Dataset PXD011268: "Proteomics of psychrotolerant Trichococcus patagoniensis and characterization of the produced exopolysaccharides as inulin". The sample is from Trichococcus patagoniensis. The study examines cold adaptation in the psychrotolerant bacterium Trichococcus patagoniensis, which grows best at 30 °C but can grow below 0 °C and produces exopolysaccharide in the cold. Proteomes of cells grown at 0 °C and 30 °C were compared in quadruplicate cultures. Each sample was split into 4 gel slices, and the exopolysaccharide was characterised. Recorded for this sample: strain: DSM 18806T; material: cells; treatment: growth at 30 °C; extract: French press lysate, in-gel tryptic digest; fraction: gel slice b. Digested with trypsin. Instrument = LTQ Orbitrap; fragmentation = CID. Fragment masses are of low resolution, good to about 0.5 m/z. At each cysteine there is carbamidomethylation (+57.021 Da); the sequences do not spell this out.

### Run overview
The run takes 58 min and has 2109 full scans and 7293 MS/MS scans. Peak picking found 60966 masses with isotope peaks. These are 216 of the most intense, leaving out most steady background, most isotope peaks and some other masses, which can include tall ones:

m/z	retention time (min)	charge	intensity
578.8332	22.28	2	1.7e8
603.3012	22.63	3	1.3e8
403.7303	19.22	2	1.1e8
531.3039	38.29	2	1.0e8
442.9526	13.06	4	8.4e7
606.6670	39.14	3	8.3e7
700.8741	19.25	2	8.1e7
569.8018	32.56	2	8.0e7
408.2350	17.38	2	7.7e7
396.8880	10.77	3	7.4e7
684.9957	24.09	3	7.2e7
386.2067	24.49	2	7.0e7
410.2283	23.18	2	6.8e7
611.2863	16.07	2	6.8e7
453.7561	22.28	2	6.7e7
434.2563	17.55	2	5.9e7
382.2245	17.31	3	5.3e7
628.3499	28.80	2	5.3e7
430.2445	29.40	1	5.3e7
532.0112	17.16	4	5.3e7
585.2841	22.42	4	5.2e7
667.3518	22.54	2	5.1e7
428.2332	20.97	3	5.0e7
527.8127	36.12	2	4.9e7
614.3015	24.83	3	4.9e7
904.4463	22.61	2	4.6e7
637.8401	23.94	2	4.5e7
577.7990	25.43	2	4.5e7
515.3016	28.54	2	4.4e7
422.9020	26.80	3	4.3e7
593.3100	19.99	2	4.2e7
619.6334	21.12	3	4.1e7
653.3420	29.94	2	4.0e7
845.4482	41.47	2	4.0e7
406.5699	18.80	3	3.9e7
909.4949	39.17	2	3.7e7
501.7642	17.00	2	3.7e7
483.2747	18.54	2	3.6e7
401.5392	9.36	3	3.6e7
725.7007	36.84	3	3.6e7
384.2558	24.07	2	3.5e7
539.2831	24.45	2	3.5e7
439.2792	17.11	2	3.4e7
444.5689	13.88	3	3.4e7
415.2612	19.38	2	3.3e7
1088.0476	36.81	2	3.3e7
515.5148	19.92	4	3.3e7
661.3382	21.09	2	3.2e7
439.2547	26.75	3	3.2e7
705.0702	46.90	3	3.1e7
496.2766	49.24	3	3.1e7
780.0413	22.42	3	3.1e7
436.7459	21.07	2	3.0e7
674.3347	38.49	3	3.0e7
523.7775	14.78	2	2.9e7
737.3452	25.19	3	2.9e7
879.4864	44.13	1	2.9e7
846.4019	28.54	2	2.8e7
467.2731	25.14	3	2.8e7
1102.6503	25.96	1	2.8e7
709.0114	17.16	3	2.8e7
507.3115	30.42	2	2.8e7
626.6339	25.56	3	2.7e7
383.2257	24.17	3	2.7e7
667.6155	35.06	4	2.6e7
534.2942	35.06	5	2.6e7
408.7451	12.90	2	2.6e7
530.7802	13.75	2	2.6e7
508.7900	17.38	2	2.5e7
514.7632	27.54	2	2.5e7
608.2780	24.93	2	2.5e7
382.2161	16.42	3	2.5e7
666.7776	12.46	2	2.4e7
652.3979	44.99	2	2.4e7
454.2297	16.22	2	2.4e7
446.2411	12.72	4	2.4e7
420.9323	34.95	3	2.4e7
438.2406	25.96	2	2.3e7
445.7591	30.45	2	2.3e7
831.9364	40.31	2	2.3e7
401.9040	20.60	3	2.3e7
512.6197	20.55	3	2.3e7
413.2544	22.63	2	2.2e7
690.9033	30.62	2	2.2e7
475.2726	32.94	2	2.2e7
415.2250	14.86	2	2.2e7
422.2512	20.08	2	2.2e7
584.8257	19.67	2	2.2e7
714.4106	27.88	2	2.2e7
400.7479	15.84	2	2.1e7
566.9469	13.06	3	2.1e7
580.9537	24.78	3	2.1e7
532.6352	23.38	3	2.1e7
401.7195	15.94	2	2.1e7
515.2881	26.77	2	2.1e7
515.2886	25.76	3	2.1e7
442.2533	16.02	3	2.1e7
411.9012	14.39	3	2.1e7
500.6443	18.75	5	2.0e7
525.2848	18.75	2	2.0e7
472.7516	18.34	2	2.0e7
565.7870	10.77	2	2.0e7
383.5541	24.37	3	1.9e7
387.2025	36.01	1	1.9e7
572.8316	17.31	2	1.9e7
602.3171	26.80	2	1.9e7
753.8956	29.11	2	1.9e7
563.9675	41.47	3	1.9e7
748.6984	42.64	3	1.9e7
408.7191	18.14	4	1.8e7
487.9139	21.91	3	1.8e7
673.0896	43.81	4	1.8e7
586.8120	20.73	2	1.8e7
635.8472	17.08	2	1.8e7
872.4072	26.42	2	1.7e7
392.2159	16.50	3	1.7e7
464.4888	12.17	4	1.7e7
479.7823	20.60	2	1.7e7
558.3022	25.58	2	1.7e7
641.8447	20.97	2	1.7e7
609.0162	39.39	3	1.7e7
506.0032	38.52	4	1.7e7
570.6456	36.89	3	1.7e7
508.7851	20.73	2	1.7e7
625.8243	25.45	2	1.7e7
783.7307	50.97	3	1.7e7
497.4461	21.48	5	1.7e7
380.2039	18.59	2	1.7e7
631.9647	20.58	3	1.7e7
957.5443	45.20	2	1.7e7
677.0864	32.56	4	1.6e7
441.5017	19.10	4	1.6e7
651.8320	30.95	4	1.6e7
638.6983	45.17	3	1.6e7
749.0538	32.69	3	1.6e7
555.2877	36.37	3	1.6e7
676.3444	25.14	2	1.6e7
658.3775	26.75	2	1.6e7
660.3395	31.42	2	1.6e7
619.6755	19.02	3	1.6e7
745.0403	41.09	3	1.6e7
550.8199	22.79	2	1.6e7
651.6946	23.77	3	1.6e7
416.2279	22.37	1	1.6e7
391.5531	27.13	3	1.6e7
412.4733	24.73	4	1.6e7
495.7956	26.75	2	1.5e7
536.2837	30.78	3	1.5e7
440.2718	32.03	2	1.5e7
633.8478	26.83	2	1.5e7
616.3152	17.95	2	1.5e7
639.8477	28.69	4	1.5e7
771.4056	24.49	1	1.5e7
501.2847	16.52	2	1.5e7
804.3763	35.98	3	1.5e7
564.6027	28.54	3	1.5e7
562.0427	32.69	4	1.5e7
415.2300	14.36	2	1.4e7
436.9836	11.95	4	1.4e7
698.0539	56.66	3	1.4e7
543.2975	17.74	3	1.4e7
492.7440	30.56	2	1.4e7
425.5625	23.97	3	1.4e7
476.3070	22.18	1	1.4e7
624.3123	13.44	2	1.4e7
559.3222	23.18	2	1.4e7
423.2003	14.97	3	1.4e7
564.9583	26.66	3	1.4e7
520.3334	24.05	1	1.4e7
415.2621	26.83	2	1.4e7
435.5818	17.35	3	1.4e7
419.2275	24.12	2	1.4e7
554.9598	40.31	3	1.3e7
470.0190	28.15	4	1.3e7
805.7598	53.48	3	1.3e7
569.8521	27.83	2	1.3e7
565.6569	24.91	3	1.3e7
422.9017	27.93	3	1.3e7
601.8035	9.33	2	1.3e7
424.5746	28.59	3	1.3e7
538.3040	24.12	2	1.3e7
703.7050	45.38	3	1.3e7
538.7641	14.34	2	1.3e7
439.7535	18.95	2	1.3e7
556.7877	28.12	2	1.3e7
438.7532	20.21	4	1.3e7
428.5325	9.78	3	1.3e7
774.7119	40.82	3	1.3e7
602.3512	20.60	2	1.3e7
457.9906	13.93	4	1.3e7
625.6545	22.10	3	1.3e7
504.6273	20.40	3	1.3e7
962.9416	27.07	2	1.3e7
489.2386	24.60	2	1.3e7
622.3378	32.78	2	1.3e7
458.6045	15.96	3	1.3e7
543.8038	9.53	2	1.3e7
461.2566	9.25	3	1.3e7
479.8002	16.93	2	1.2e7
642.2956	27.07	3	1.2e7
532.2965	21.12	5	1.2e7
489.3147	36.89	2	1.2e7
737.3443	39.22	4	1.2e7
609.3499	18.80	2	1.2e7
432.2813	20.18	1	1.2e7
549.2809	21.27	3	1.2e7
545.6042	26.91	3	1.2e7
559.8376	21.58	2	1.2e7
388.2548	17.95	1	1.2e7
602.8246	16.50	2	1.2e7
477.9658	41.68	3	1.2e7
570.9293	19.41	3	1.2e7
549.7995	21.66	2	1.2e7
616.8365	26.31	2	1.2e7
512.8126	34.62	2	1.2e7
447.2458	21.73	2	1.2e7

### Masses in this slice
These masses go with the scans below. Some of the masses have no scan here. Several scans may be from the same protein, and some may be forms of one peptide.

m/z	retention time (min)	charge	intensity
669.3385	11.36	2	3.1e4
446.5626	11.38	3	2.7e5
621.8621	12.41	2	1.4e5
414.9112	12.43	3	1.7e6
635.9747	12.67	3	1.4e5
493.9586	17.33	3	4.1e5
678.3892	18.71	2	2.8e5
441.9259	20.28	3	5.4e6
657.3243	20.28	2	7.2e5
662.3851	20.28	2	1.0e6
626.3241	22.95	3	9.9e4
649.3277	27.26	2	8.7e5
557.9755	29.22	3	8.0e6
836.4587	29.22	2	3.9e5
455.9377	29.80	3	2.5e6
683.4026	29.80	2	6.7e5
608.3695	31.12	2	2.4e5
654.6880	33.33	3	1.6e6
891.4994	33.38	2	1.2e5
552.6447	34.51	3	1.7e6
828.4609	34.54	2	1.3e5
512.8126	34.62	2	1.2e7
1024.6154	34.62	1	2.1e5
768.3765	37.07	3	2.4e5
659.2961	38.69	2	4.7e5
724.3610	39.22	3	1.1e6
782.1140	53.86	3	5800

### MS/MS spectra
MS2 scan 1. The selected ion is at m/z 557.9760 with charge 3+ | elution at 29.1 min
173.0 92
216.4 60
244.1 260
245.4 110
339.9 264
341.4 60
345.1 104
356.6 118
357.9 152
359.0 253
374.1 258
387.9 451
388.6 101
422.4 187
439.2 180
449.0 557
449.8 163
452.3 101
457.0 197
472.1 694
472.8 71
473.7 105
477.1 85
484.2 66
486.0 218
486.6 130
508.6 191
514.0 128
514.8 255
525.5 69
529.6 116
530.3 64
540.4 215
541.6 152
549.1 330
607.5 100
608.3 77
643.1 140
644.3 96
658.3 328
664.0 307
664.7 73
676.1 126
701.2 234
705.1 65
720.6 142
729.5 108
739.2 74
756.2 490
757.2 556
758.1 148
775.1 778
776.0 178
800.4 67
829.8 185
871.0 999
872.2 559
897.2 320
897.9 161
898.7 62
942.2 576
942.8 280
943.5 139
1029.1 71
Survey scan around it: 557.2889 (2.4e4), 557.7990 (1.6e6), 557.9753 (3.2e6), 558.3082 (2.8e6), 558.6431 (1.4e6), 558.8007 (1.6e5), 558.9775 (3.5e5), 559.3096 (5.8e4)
Peaks accounted for: y3 +IGR 345.1 | y3++ 173.0 | y7 701.2 | y8 +V 800.4 | y9 +P 897.2 | y9++ 449.0 | y14++ 757.2 | b6 676.1 | b7 +V 775.1 | b7++ 387.9 | b9++ +PV 486.0 | b10++ +G 514.8 | b12++ +DA 607.5 | b13++ +L 664.0 | b14++ +I 720.6 | b9-H2O++ 477.1 | b7 13C 776.0
Match: TGKIM[+15.9949]EVPVGDALIGR - 0.99

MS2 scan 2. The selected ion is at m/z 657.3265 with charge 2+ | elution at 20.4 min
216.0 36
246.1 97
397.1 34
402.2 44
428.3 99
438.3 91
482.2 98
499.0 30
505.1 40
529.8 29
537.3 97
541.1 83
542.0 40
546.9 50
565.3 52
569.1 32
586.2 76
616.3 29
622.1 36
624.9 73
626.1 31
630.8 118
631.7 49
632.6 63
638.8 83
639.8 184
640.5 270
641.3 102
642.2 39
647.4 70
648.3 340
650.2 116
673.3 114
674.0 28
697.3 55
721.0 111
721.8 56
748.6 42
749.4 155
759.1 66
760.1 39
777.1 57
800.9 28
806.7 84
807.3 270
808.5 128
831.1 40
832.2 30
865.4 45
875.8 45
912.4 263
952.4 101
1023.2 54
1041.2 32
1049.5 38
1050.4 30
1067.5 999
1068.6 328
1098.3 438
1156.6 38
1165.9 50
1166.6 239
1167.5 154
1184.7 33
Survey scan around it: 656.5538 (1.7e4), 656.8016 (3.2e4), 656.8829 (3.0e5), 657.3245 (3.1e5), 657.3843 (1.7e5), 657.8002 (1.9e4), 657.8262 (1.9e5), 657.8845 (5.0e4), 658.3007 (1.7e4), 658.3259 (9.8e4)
Peaks accounted for: y4 438.3 | y5 +V 537.3 | y6 +I 650.2 | y7 +V 749.4 | y8 +Y 912.4 | y10 +GE 1098.3 | b4 402.2 | b5 +Y 565.3 | b7 +VI 777.1 | precursor-H2O++ 648.3
Match: SQGEYVIVM[+15.9949]GSK - 0.99

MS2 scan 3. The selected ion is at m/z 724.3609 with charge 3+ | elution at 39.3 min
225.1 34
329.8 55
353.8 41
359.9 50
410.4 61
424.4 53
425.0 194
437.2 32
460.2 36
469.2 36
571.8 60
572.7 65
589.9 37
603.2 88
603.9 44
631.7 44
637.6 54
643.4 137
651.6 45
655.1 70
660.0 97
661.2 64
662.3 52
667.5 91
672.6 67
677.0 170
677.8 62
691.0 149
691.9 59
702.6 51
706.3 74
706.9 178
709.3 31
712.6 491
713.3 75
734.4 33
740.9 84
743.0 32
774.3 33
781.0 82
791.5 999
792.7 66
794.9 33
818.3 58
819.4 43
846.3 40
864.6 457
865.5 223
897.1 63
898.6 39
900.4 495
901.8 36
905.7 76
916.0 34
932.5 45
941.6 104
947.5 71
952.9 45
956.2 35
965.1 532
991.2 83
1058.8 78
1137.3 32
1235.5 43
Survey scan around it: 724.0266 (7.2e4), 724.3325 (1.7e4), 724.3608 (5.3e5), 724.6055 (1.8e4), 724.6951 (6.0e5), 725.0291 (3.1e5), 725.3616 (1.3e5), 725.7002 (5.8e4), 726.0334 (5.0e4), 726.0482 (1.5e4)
Peaks accounted for: y11++ 603.2 | y12++ +F 677.0 | y13++ +Q 740.9 | y14++ +T 791.5 | y15++ +F 864.6 | y16++ +A 900.4 | y17++ +E 965.1 | b2-H2O 225.1 | b4-H2O 425.0
Match: ELEAFTQFGSDLDVSTQKR - 0.90

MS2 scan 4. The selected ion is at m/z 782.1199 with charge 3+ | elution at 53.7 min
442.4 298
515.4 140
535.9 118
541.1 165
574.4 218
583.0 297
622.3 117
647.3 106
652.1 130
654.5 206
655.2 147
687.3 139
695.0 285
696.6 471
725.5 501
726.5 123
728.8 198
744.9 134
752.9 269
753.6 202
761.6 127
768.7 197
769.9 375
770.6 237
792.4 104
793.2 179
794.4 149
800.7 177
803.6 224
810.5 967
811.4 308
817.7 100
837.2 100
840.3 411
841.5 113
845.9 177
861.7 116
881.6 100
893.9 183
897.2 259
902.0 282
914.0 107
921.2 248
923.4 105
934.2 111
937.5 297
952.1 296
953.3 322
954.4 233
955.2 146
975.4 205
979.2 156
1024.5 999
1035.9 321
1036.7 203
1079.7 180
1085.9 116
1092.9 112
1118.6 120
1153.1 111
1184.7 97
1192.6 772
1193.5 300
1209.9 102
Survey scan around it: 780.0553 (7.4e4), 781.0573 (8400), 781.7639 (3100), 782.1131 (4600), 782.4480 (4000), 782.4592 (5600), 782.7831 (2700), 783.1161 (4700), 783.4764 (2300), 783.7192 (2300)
Peaks accounted for: y5 541.1 | y6 +L 654.5 | y7 +A 725.5 | y8 +D 840.3 | y9 +L 953.3 | y10 +A 1024.5 | y17++ 881.6 | b5 583.0 | b7 +PL 793.2 | b8 +Q 921.2 | b11 +TGL 1192.6 | b13++ +KA 696.6 | b14++ +L 752.9 | b15++ +D 810.5 | b16++ +A 845.9 | b18++ +LV 952.1 | y7 13C 726.5 | y8 13C 841.5 | y9 13C 954.4 | b11 13C 1193.5
Match: [-17.0265]-QSVREPLQTGLKALDALVPIGR - 0.99

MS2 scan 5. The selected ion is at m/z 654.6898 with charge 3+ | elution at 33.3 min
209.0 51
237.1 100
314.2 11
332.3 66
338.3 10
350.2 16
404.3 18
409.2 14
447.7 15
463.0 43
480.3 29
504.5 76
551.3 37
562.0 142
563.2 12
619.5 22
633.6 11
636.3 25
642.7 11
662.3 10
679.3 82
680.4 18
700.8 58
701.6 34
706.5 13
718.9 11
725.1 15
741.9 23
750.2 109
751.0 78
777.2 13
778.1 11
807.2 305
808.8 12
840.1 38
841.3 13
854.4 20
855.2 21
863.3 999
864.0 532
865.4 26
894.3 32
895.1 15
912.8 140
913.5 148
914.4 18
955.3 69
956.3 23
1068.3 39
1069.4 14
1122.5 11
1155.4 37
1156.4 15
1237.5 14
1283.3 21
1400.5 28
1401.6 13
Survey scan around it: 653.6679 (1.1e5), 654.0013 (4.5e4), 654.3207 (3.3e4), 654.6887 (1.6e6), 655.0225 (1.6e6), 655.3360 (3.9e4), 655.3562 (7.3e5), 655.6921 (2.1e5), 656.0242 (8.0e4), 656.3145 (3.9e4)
Peaks accounted for: y5 551.3 | y6 +Q 679.3 | y7 +K 807.2 | y9++ +LS 504.5 | y11++ +DD 619.5 | y12 +Y 1400.5 | y12++ 700.8 | y13++ +V 750.2 | y15++ +LI 863.3 | y16++ +V 913.5 | b2 +HV 237.1 | b7 840.1 | b8 +D 955.3 | b9 +L 1068.3 | b10 +S 1155.4 | y15-H2O++ 854.4 | a2 209.0 | y10++ or b5 562.0 | y6 13C 680.4 | b8 13C 956.3 | b9 13C 1069.4 | b10 13C 1156.4 | y12 13C 1401.6
Match: HVLIVYDDLSKQAAAYR - 0.99

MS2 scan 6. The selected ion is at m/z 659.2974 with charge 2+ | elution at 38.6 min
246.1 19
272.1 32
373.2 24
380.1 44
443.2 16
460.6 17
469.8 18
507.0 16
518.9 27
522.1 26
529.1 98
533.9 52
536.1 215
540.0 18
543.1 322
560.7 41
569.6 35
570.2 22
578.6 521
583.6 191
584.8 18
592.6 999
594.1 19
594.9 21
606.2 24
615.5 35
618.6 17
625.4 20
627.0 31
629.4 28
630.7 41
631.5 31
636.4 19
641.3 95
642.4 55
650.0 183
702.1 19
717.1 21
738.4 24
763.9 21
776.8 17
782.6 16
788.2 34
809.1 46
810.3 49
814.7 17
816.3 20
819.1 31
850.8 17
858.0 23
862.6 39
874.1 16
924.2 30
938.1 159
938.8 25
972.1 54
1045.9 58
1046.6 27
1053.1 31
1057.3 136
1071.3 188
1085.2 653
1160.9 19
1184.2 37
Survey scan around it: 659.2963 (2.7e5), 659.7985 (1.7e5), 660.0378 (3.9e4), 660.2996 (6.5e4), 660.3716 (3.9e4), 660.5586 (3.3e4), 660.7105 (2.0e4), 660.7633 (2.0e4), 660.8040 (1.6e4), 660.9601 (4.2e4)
Peaks accounted for: y3 +FVD 380.1 | y8 1057.3 | y8++ 529.1 | b6 809.1 | b7 +E 938.1 | b8 +F 1085.2 | b8++ 543.1 | b9 +V 1184.2 | b9++ 592.6 | b9-H2O++ 583.6 | precursor-H2O++ 650.0
Match: IM[+15.9949]TYHFEFVD - 0.95

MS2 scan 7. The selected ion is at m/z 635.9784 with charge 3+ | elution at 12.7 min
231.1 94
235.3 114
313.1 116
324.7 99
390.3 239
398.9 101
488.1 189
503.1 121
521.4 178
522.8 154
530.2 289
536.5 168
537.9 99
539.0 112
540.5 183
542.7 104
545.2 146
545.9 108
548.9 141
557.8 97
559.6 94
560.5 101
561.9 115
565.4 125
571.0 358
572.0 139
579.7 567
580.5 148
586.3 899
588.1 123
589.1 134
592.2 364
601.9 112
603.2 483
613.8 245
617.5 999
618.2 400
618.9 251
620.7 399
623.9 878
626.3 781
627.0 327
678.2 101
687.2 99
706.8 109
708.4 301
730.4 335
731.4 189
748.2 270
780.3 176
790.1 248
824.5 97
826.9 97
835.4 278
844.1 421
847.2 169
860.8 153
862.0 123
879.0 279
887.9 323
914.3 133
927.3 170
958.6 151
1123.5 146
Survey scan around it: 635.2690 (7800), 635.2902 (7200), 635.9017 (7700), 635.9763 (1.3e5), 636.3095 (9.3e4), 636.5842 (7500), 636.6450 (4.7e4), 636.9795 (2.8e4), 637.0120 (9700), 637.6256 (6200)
Peaks accounted for: y7 748.2 | y8 +V 847.2 | y10++ +QN 545.2 | y11++ +S 589.1 | y16++ 860.8 | b7 730.4 | b10++ +SQN 530.2 | b11++ +V 579.7 | b13++ +EK 708.4 | b15++ +GS 780.3 | b16++ +Q 844.1 | b17++ +S 887.9 | b17+++ 592.2 | b16-H2O++ 835.4 | b7 13C 731.4
Match: EGKAEQSSQNVEKGSQSI - 0.99

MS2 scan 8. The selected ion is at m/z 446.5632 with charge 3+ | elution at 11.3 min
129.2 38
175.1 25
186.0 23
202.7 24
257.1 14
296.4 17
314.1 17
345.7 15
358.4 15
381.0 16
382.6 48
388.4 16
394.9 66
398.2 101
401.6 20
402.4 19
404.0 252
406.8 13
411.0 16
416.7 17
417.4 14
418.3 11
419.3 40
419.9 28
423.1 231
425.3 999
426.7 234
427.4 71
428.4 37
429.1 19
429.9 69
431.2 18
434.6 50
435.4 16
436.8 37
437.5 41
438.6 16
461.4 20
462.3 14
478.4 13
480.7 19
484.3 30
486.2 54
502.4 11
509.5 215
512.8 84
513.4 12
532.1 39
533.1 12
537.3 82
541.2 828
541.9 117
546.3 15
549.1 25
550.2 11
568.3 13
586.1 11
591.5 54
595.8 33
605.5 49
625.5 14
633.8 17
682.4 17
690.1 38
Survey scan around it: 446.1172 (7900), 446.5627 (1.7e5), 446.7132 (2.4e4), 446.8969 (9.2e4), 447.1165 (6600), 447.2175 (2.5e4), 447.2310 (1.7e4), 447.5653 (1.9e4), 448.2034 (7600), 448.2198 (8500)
Peaks accounted for: y1 +R 175.1 | y6++ 398.2 | y7++ +G 426.7 | y8++ +D 484.3 | y9++ +G 512.8 | y10++ +G 541.2 | y11++ +K 605.5 | y11+++ 404.0 | y12+++ +G 423.1 | b6 486.2 | b8 +GM[+15.9949] 690.1
Match: AGKGGDGM[+15.9949]VAFRR - 0.99

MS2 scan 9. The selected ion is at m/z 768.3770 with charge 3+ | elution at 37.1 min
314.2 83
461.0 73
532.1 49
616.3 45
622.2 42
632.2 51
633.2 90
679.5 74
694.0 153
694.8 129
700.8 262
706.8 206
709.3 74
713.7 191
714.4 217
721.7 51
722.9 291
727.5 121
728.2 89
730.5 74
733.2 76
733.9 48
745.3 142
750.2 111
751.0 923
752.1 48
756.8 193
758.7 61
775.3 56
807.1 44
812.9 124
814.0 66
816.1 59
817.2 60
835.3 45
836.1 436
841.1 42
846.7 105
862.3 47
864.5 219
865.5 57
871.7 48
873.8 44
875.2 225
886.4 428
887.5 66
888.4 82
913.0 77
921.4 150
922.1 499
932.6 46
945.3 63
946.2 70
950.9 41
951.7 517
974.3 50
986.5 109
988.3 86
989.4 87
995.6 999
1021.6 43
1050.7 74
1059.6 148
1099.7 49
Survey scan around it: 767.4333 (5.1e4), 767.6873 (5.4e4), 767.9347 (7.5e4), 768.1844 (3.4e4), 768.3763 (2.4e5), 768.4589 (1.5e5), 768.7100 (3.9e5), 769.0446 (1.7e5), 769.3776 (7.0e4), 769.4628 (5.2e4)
Peaks accounted for: y13++ 727.5 | y15++ +GC 836.1 | y16++ +T 886.4 | y17++ +A 922.1 | y18++ +F 995.6 | y19++ +Q 1059.6 | y19+++ 706.8 | b3 +NAQ 314.2 | b6 +FAT 633.2 | b16++ 846.7 | y6-NH3 709.3 | y18-H2O++ 986.5
Match: NAQFATGCVIEGTVEDSVIHR - 0.90

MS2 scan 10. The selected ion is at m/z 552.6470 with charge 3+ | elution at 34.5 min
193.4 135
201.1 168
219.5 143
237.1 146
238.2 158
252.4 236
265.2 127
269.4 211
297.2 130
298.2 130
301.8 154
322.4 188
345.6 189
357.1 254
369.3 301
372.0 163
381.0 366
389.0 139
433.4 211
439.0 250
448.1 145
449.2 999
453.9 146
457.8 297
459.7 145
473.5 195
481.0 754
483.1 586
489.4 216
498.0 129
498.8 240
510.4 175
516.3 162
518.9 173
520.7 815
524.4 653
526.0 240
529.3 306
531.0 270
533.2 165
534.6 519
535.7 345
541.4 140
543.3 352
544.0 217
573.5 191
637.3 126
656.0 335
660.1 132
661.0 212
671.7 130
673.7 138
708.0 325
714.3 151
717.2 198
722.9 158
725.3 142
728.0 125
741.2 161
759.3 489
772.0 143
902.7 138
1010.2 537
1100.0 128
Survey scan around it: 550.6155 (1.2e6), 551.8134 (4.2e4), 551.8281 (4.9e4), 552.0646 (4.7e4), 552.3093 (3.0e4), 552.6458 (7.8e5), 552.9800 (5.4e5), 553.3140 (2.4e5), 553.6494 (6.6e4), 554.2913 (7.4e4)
Compared with scan 1, this peptide measures about 15.99 Da lighter. Shared peaks include that scan's y9++. Moved by the same mass, divided by the ion's charge: that scan's b6 to 660.1, b7 to 759.3, b13++ to 656.0.
Peaks accounted for: y5 529.3 | y5++ 265.2 | y9++ 449.2 | y10++ +V 498.8 | b5 531.0 | b6 +E 660.1 | b7 +V 759.3 | b13++ 656.0 | b15++ or b7-H2O 741.2
Match: TGKIMEVPVGDALIGR - 0.98

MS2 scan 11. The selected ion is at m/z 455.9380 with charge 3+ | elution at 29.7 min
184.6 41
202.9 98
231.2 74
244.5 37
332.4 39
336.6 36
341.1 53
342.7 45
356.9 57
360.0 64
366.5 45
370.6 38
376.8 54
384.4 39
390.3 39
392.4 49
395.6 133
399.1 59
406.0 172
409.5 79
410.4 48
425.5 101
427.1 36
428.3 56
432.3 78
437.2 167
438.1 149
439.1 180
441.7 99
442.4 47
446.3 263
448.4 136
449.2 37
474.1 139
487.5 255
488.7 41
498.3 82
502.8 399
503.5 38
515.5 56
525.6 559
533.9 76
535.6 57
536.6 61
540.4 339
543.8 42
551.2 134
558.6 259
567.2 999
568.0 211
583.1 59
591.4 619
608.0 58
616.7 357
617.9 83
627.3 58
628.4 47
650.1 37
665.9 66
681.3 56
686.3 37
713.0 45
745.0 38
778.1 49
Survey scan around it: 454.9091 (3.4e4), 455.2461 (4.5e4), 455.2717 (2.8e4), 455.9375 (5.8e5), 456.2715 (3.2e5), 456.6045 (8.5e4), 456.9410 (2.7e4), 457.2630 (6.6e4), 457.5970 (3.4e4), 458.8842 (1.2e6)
Peaks accounted for: y6 686.3 | y8++ +VP 441.7 | y10++ +AL 533.9 | y11++ +D 591.4 | y9++ or y4-H2O 498.3
Match: ALDALVPIGRGQR - 0.95

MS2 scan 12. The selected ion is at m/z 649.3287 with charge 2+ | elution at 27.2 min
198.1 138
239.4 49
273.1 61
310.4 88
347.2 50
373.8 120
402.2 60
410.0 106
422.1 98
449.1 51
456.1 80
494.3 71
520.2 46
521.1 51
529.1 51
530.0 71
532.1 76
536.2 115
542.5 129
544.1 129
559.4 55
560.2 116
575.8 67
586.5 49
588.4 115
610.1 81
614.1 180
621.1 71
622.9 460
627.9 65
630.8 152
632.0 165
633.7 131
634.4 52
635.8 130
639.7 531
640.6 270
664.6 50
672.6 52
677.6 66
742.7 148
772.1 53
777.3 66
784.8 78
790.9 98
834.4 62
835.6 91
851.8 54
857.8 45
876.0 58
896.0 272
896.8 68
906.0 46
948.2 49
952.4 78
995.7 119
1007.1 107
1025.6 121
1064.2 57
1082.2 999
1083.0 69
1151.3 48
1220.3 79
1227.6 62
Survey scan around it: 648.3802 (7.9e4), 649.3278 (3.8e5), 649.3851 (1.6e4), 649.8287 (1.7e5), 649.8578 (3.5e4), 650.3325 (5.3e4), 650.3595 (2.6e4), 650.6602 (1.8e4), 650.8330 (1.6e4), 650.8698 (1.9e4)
Relative to scan 2, this peptide measures about 16.00 Da lighter. Shifted by that mass: scan 2's y4 to 422.1, y5 to 521.1, y8 to 896.0, y10 to 1082.2.
Peaks accounted for: y4 422.1 | y5 +V 521.1 | y8 +YVI 896.0 | y10 +GE 1082.2 | b8 876.0 | b9 +M 1007.1 | b11 +GS 1151.3 | a4 373.8 | y8 13C 896.8
Match: SQGEYVIVMGSK - 0.99

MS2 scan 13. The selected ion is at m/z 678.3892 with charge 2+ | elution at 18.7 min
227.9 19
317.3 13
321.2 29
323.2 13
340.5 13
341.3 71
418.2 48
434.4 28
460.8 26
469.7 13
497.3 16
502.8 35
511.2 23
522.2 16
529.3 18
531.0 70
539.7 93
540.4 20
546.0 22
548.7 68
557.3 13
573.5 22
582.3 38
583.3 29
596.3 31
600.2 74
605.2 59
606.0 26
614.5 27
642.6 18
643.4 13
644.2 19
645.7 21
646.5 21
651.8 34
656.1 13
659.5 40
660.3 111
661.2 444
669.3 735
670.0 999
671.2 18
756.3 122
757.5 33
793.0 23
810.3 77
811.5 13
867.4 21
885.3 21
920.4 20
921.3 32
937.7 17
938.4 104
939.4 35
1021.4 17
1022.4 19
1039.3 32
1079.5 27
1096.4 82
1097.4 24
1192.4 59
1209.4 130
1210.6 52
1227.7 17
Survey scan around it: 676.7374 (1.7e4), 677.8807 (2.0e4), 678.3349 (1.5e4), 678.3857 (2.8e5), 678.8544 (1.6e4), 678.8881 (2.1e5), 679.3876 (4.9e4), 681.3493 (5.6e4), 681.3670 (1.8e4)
Peaks accounted for: y4 418.2 | y7 +PLQ 756.3 | y11++ 614.5 | b5 600.2 | b7 +PL 810.3 | b8 +Q 938.4 | b9 +T 1039.3 | b10 +G 1096.4 | y8-H2O 867.4 | b5-H2O 582.3 | b8-H2O 920.4 | b8-NH3 921.3 | b9-H2O 1021.4 | b10-NH3 1079.5 | b10-H2O++ 539.7 | precursor-H2O++ 669.3 | b7 13C 811.5 | b8 13C 939.4 | b10 13C 1097.4
Match: QSVREPLQTGLK - 0.99

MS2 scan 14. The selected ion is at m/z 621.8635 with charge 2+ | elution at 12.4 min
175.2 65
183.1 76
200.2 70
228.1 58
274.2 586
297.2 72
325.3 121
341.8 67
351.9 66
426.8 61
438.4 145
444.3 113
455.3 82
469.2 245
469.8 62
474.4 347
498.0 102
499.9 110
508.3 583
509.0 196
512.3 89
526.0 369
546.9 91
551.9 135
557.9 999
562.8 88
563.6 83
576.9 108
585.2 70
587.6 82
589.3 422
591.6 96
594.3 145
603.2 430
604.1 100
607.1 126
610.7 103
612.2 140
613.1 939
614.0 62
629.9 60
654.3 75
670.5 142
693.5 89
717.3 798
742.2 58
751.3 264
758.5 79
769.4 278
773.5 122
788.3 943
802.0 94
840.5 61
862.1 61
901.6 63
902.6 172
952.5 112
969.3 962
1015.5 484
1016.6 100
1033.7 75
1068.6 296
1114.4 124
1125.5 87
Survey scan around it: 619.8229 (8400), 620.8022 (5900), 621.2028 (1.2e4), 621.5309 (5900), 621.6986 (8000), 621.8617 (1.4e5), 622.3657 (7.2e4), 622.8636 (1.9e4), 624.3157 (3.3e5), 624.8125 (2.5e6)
Peaks accounted for: y1 +R 175.2 | y2 +V 274.2 | y4 +AE 474.4 | y5 +D 589.3 | y6 +K 717.3 | y7 +A 788.3 | y8 +I 901.6 | y9 +N 1015.5 | y10 +V 1114.4 | y10++ 557.9 | b2 +KV 228.1 | b4 +NI 455.3 | b6 +AK 654.3 | b7 +D 769.4 | b8 +A 840.5 | b9 +E 969.3 | b10 +V 1068.6 | b3-NH3 325.3 | b7-H2O 751.3 | b9-NH3 952.5 | a2 200.2 | y9++ or b5-H2O 508.3 | precursor-H2O++ 613.1 | y9 13C 1016.6
Match: KVNIAKDAEVR - 0.99

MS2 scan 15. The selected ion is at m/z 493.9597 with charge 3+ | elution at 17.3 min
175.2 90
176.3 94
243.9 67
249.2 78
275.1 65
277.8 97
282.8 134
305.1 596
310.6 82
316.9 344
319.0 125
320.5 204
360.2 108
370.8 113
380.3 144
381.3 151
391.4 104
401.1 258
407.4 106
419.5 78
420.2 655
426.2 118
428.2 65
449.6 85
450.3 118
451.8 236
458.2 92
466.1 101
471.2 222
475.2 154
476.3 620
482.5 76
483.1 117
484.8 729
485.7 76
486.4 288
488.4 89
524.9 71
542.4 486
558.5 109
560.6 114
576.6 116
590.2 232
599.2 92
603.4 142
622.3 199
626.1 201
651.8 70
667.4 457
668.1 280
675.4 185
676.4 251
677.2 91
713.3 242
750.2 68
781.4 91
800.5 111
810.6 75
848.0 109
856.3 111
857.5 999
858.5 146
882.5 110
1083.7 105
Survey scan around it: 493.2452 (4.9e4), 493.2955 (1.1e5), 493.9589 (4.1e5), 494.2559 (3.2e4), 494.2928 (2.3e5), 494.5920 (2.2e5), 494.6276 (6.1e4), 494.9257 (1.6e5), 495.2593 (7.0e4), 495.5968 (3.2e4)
Peaks accounted for: b4 486.4 | b4++ 243.9 | b8++ 484.8 | b9 +D 1083.7 | b9++ 542.4 | b11++ +LH 667.4 | y3-NH3 380.3 | y5-H2O 622.3 | b10++ or b5 599.2
Match: RTVEILKQDLHK - 0.85

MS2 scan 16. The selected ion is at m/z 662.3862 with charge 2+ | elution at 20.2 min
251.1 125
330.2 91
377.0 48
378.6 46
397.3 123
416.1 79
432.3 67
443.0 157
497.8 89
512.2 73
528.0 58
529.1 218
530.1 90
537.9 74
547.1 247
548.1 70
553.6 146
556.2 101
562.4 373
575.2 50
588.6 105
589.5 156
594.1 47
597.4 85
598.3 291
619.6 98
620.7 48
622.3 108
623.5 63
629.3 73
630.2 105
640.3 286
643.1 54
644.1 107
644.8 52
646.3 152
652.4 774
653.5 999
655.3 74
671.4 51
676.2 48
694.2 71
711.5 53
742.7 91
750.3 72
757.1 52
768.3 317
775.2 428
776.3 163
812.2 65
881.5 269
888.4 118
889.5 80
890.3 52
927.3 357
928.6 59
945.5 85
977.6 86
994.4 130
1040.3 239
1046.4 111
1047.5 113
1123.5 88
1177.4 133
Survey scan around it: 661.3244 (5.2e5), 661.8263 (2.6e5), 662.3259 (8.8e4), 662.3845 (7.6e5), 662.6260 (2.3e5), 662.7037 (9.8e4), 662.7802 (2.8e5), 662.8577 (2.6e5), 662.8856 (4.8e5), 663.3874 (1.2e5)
Peaks accounted for: y3 +LHK 397.3 | y4 +D 512.2 | y5 +Q 640.3 | y6 +K 768.3 | y7 +L 881.5 | y8 +I 994.4 | y8++ 497.8 | y9 +E 1123.5 | y9++ 562.4 | b3 +TVE 330.2 | b4 +I 443.0 | b5 +L 556.2 | b7 +KQ 812.2 | b8 +D 927.3 | b9 +L 1040.3 | b10 +H 1177.4 | y6-H2O 750.3 | precursor-H2O++ 653.5
Match: TVEILKQDLHK - 0.99

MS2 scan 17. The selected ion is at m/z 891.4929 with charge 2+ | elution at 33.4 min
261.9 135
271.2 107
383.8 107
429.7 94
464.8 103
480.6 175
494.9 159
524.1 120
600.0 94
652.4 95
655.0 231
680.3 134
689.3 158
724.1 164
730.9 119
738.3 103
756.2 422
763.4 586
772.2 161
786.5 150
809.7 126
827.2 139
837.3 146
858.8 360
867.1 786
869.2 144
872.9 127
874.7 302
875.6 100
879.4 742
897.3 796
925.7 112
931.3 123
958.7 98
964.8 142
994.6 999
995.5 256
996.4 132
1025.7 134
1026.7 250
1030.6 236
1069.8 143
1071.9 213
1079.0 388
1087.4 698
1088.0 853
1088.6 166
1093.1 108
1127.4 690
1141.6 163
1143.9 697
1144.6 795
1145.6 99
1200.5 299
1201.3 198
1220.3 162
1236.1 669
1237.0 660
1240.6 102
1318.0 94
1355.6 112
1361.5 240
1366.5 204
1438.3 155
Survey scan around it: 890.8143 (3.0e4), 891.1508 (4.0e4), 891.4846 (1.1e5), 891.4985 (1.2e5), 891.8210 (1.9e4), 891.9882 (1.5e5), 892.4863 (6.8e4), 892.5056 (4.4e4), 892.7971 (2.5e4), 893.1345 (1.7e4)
Peaks accounted for: y9 897.3 | y11 +TE 1127.4 | y12 +L 1240.6 | y13 +D 1355.6 | b7 756.2 | b13 1366.5 | b5-H2O 524.1 | b7-H2O 738.3
Match: ELIADLTEPGQQAVVAK - 0.90

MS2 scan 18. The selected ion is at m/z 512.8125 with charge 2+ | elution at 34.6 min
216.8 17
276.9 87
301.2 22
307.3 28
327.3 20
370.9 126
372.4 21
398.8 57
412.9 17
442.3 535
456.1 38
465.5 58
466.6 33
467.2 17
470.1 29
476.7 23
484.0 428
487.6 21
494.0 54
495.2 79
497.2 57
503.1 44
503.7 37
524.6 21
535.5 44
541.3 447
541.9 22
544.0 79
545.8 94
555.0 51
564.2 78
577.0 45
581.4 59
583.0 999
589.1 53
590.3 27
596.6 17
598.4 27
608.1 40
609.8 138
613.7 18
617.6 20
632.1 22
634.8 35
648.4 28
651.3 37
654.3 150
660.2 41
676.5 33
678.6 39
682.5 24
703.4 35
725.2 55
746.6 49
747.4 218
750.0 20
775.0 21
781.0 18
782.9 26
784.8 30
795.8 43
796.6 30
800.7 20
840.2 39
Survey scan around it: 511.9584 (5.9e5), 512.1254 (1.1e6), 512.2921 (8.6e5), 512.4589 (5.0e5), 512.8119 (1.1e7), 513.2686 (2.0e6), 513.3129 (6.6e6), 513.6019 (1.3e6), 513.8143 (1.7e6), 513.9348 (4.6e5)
Against scan 4, the neutral mass is about 1319.73 Da lighter. The peaks in common include that scan's y5, y6, y7 and y8.
Peaks accounted for: y4 442.3 | y5 +V 541.3 | y6 +L 654.3 | y7 +A 725.2 | y8 +D 840.2 | b4 370.9 | b5 +L 484.0 | b6 +V 583.0
Match: ALDALVPIGR - 0.95

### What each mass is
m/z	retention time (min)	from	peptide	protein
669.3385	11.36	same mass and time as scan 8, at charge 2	AGKGGDGM[+15.9949]VAFRR	obg
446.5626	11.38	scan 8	AGKGGDGM[+15.9949]VAFRR	obg
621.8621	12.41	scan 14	KVNIAKDAEVR	Glucose-1-phosphate adenylyltransferase (A0A2T5IN24)
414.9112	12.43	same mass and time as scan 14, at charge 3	KVNIAKDAEVR	Glucose-1-phosphate adenylyltransferase (A0A2T5IN24)
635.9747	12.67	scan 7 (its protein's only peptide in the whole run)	EGKAEQSSQNVEKGSQSI	gpsA (rests on one peptide)
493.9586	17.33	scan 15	RTVEILKQDLHK	atpA
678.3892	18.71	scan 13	QSVREPLQTGLK	atpA
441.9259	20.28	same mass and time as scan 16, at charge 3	TVEILKQDLHK	atpA
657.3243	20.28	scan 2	SQGEYVIVM[+15.9949]GSK	Glucose-1-phosphate adenylyltransferase (A0A2T5IN24)
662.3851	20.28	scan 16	TVEILKQDLHK	atpA
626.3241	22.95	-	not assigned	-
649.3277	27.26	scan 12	SQGEYVIVMGSK	Glucose-1-phosphate adenylyltransferase (A0A2T5IN24)
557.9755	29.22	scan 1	TGKIM[+15.9949]EVPVGDALIGR	atpA
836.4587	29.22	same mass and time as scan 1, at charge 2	TGKIM[+15.9949]EVPVGDALIGR	atpA
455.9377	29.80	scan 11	ALDALVPIGRGQR	atpA
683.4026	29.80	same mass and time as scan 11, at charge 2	ALDALVPIGRGQR	atpA
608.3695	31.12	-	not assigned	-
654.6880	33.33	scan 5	HVLIVYDDLSKQAAAYR	atpA
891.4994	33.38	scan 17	ELIADLTEPGQQAVVAK	obg
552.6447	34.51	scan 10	TGKIMEVPVGDALIGR	atpA
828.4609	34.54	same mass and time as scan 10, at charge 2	TGKIMEVPVGDALIGR	atpA
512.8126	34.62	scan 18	ALDALVPIGR	atpA
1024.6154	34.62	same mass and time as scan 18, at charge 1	ALDALVPIGR	atpA
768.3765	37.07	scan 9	NAQFATGCVIEGTVEDSVIHR	Glucose-1-phosphate adenylyltransferase (A0A2T5IN24)
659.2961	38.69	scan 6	IM[+15.9949]TYHFEFVD	obg
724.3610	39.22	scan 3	ELEAFTQFGSDLDVSTQKR	atpA
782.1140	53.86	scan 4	[-17.0265]-QSVREPLQTGLKALDALVPIGR	atpA

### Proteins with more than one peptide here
- Scans 1, 3, 4, 5, 10, 11, 13, 15, 16 and 18: 9 peptides of ATP synthase subunit alpha (atpA, A0A2T5IN56). These scans cover residues 91-106, 140-164, 255-271, 391-409 and 415-426 of its 503 residues.
- Scans 2, 9, 12 and 14: 3 peptides of Glucose-1-phosphate adenylyltransferase (C8U37_105120, A0A2T5IN24). These scans cover residues 118-129 and 299-330 of its 381 residues.
- Scans 6, 8 and 17: 3 peptides of GTPase Obg (obg, A0A2T5IKC8). These scans cover residues 14-26, 104-120 and 426-435 of its 435 residues.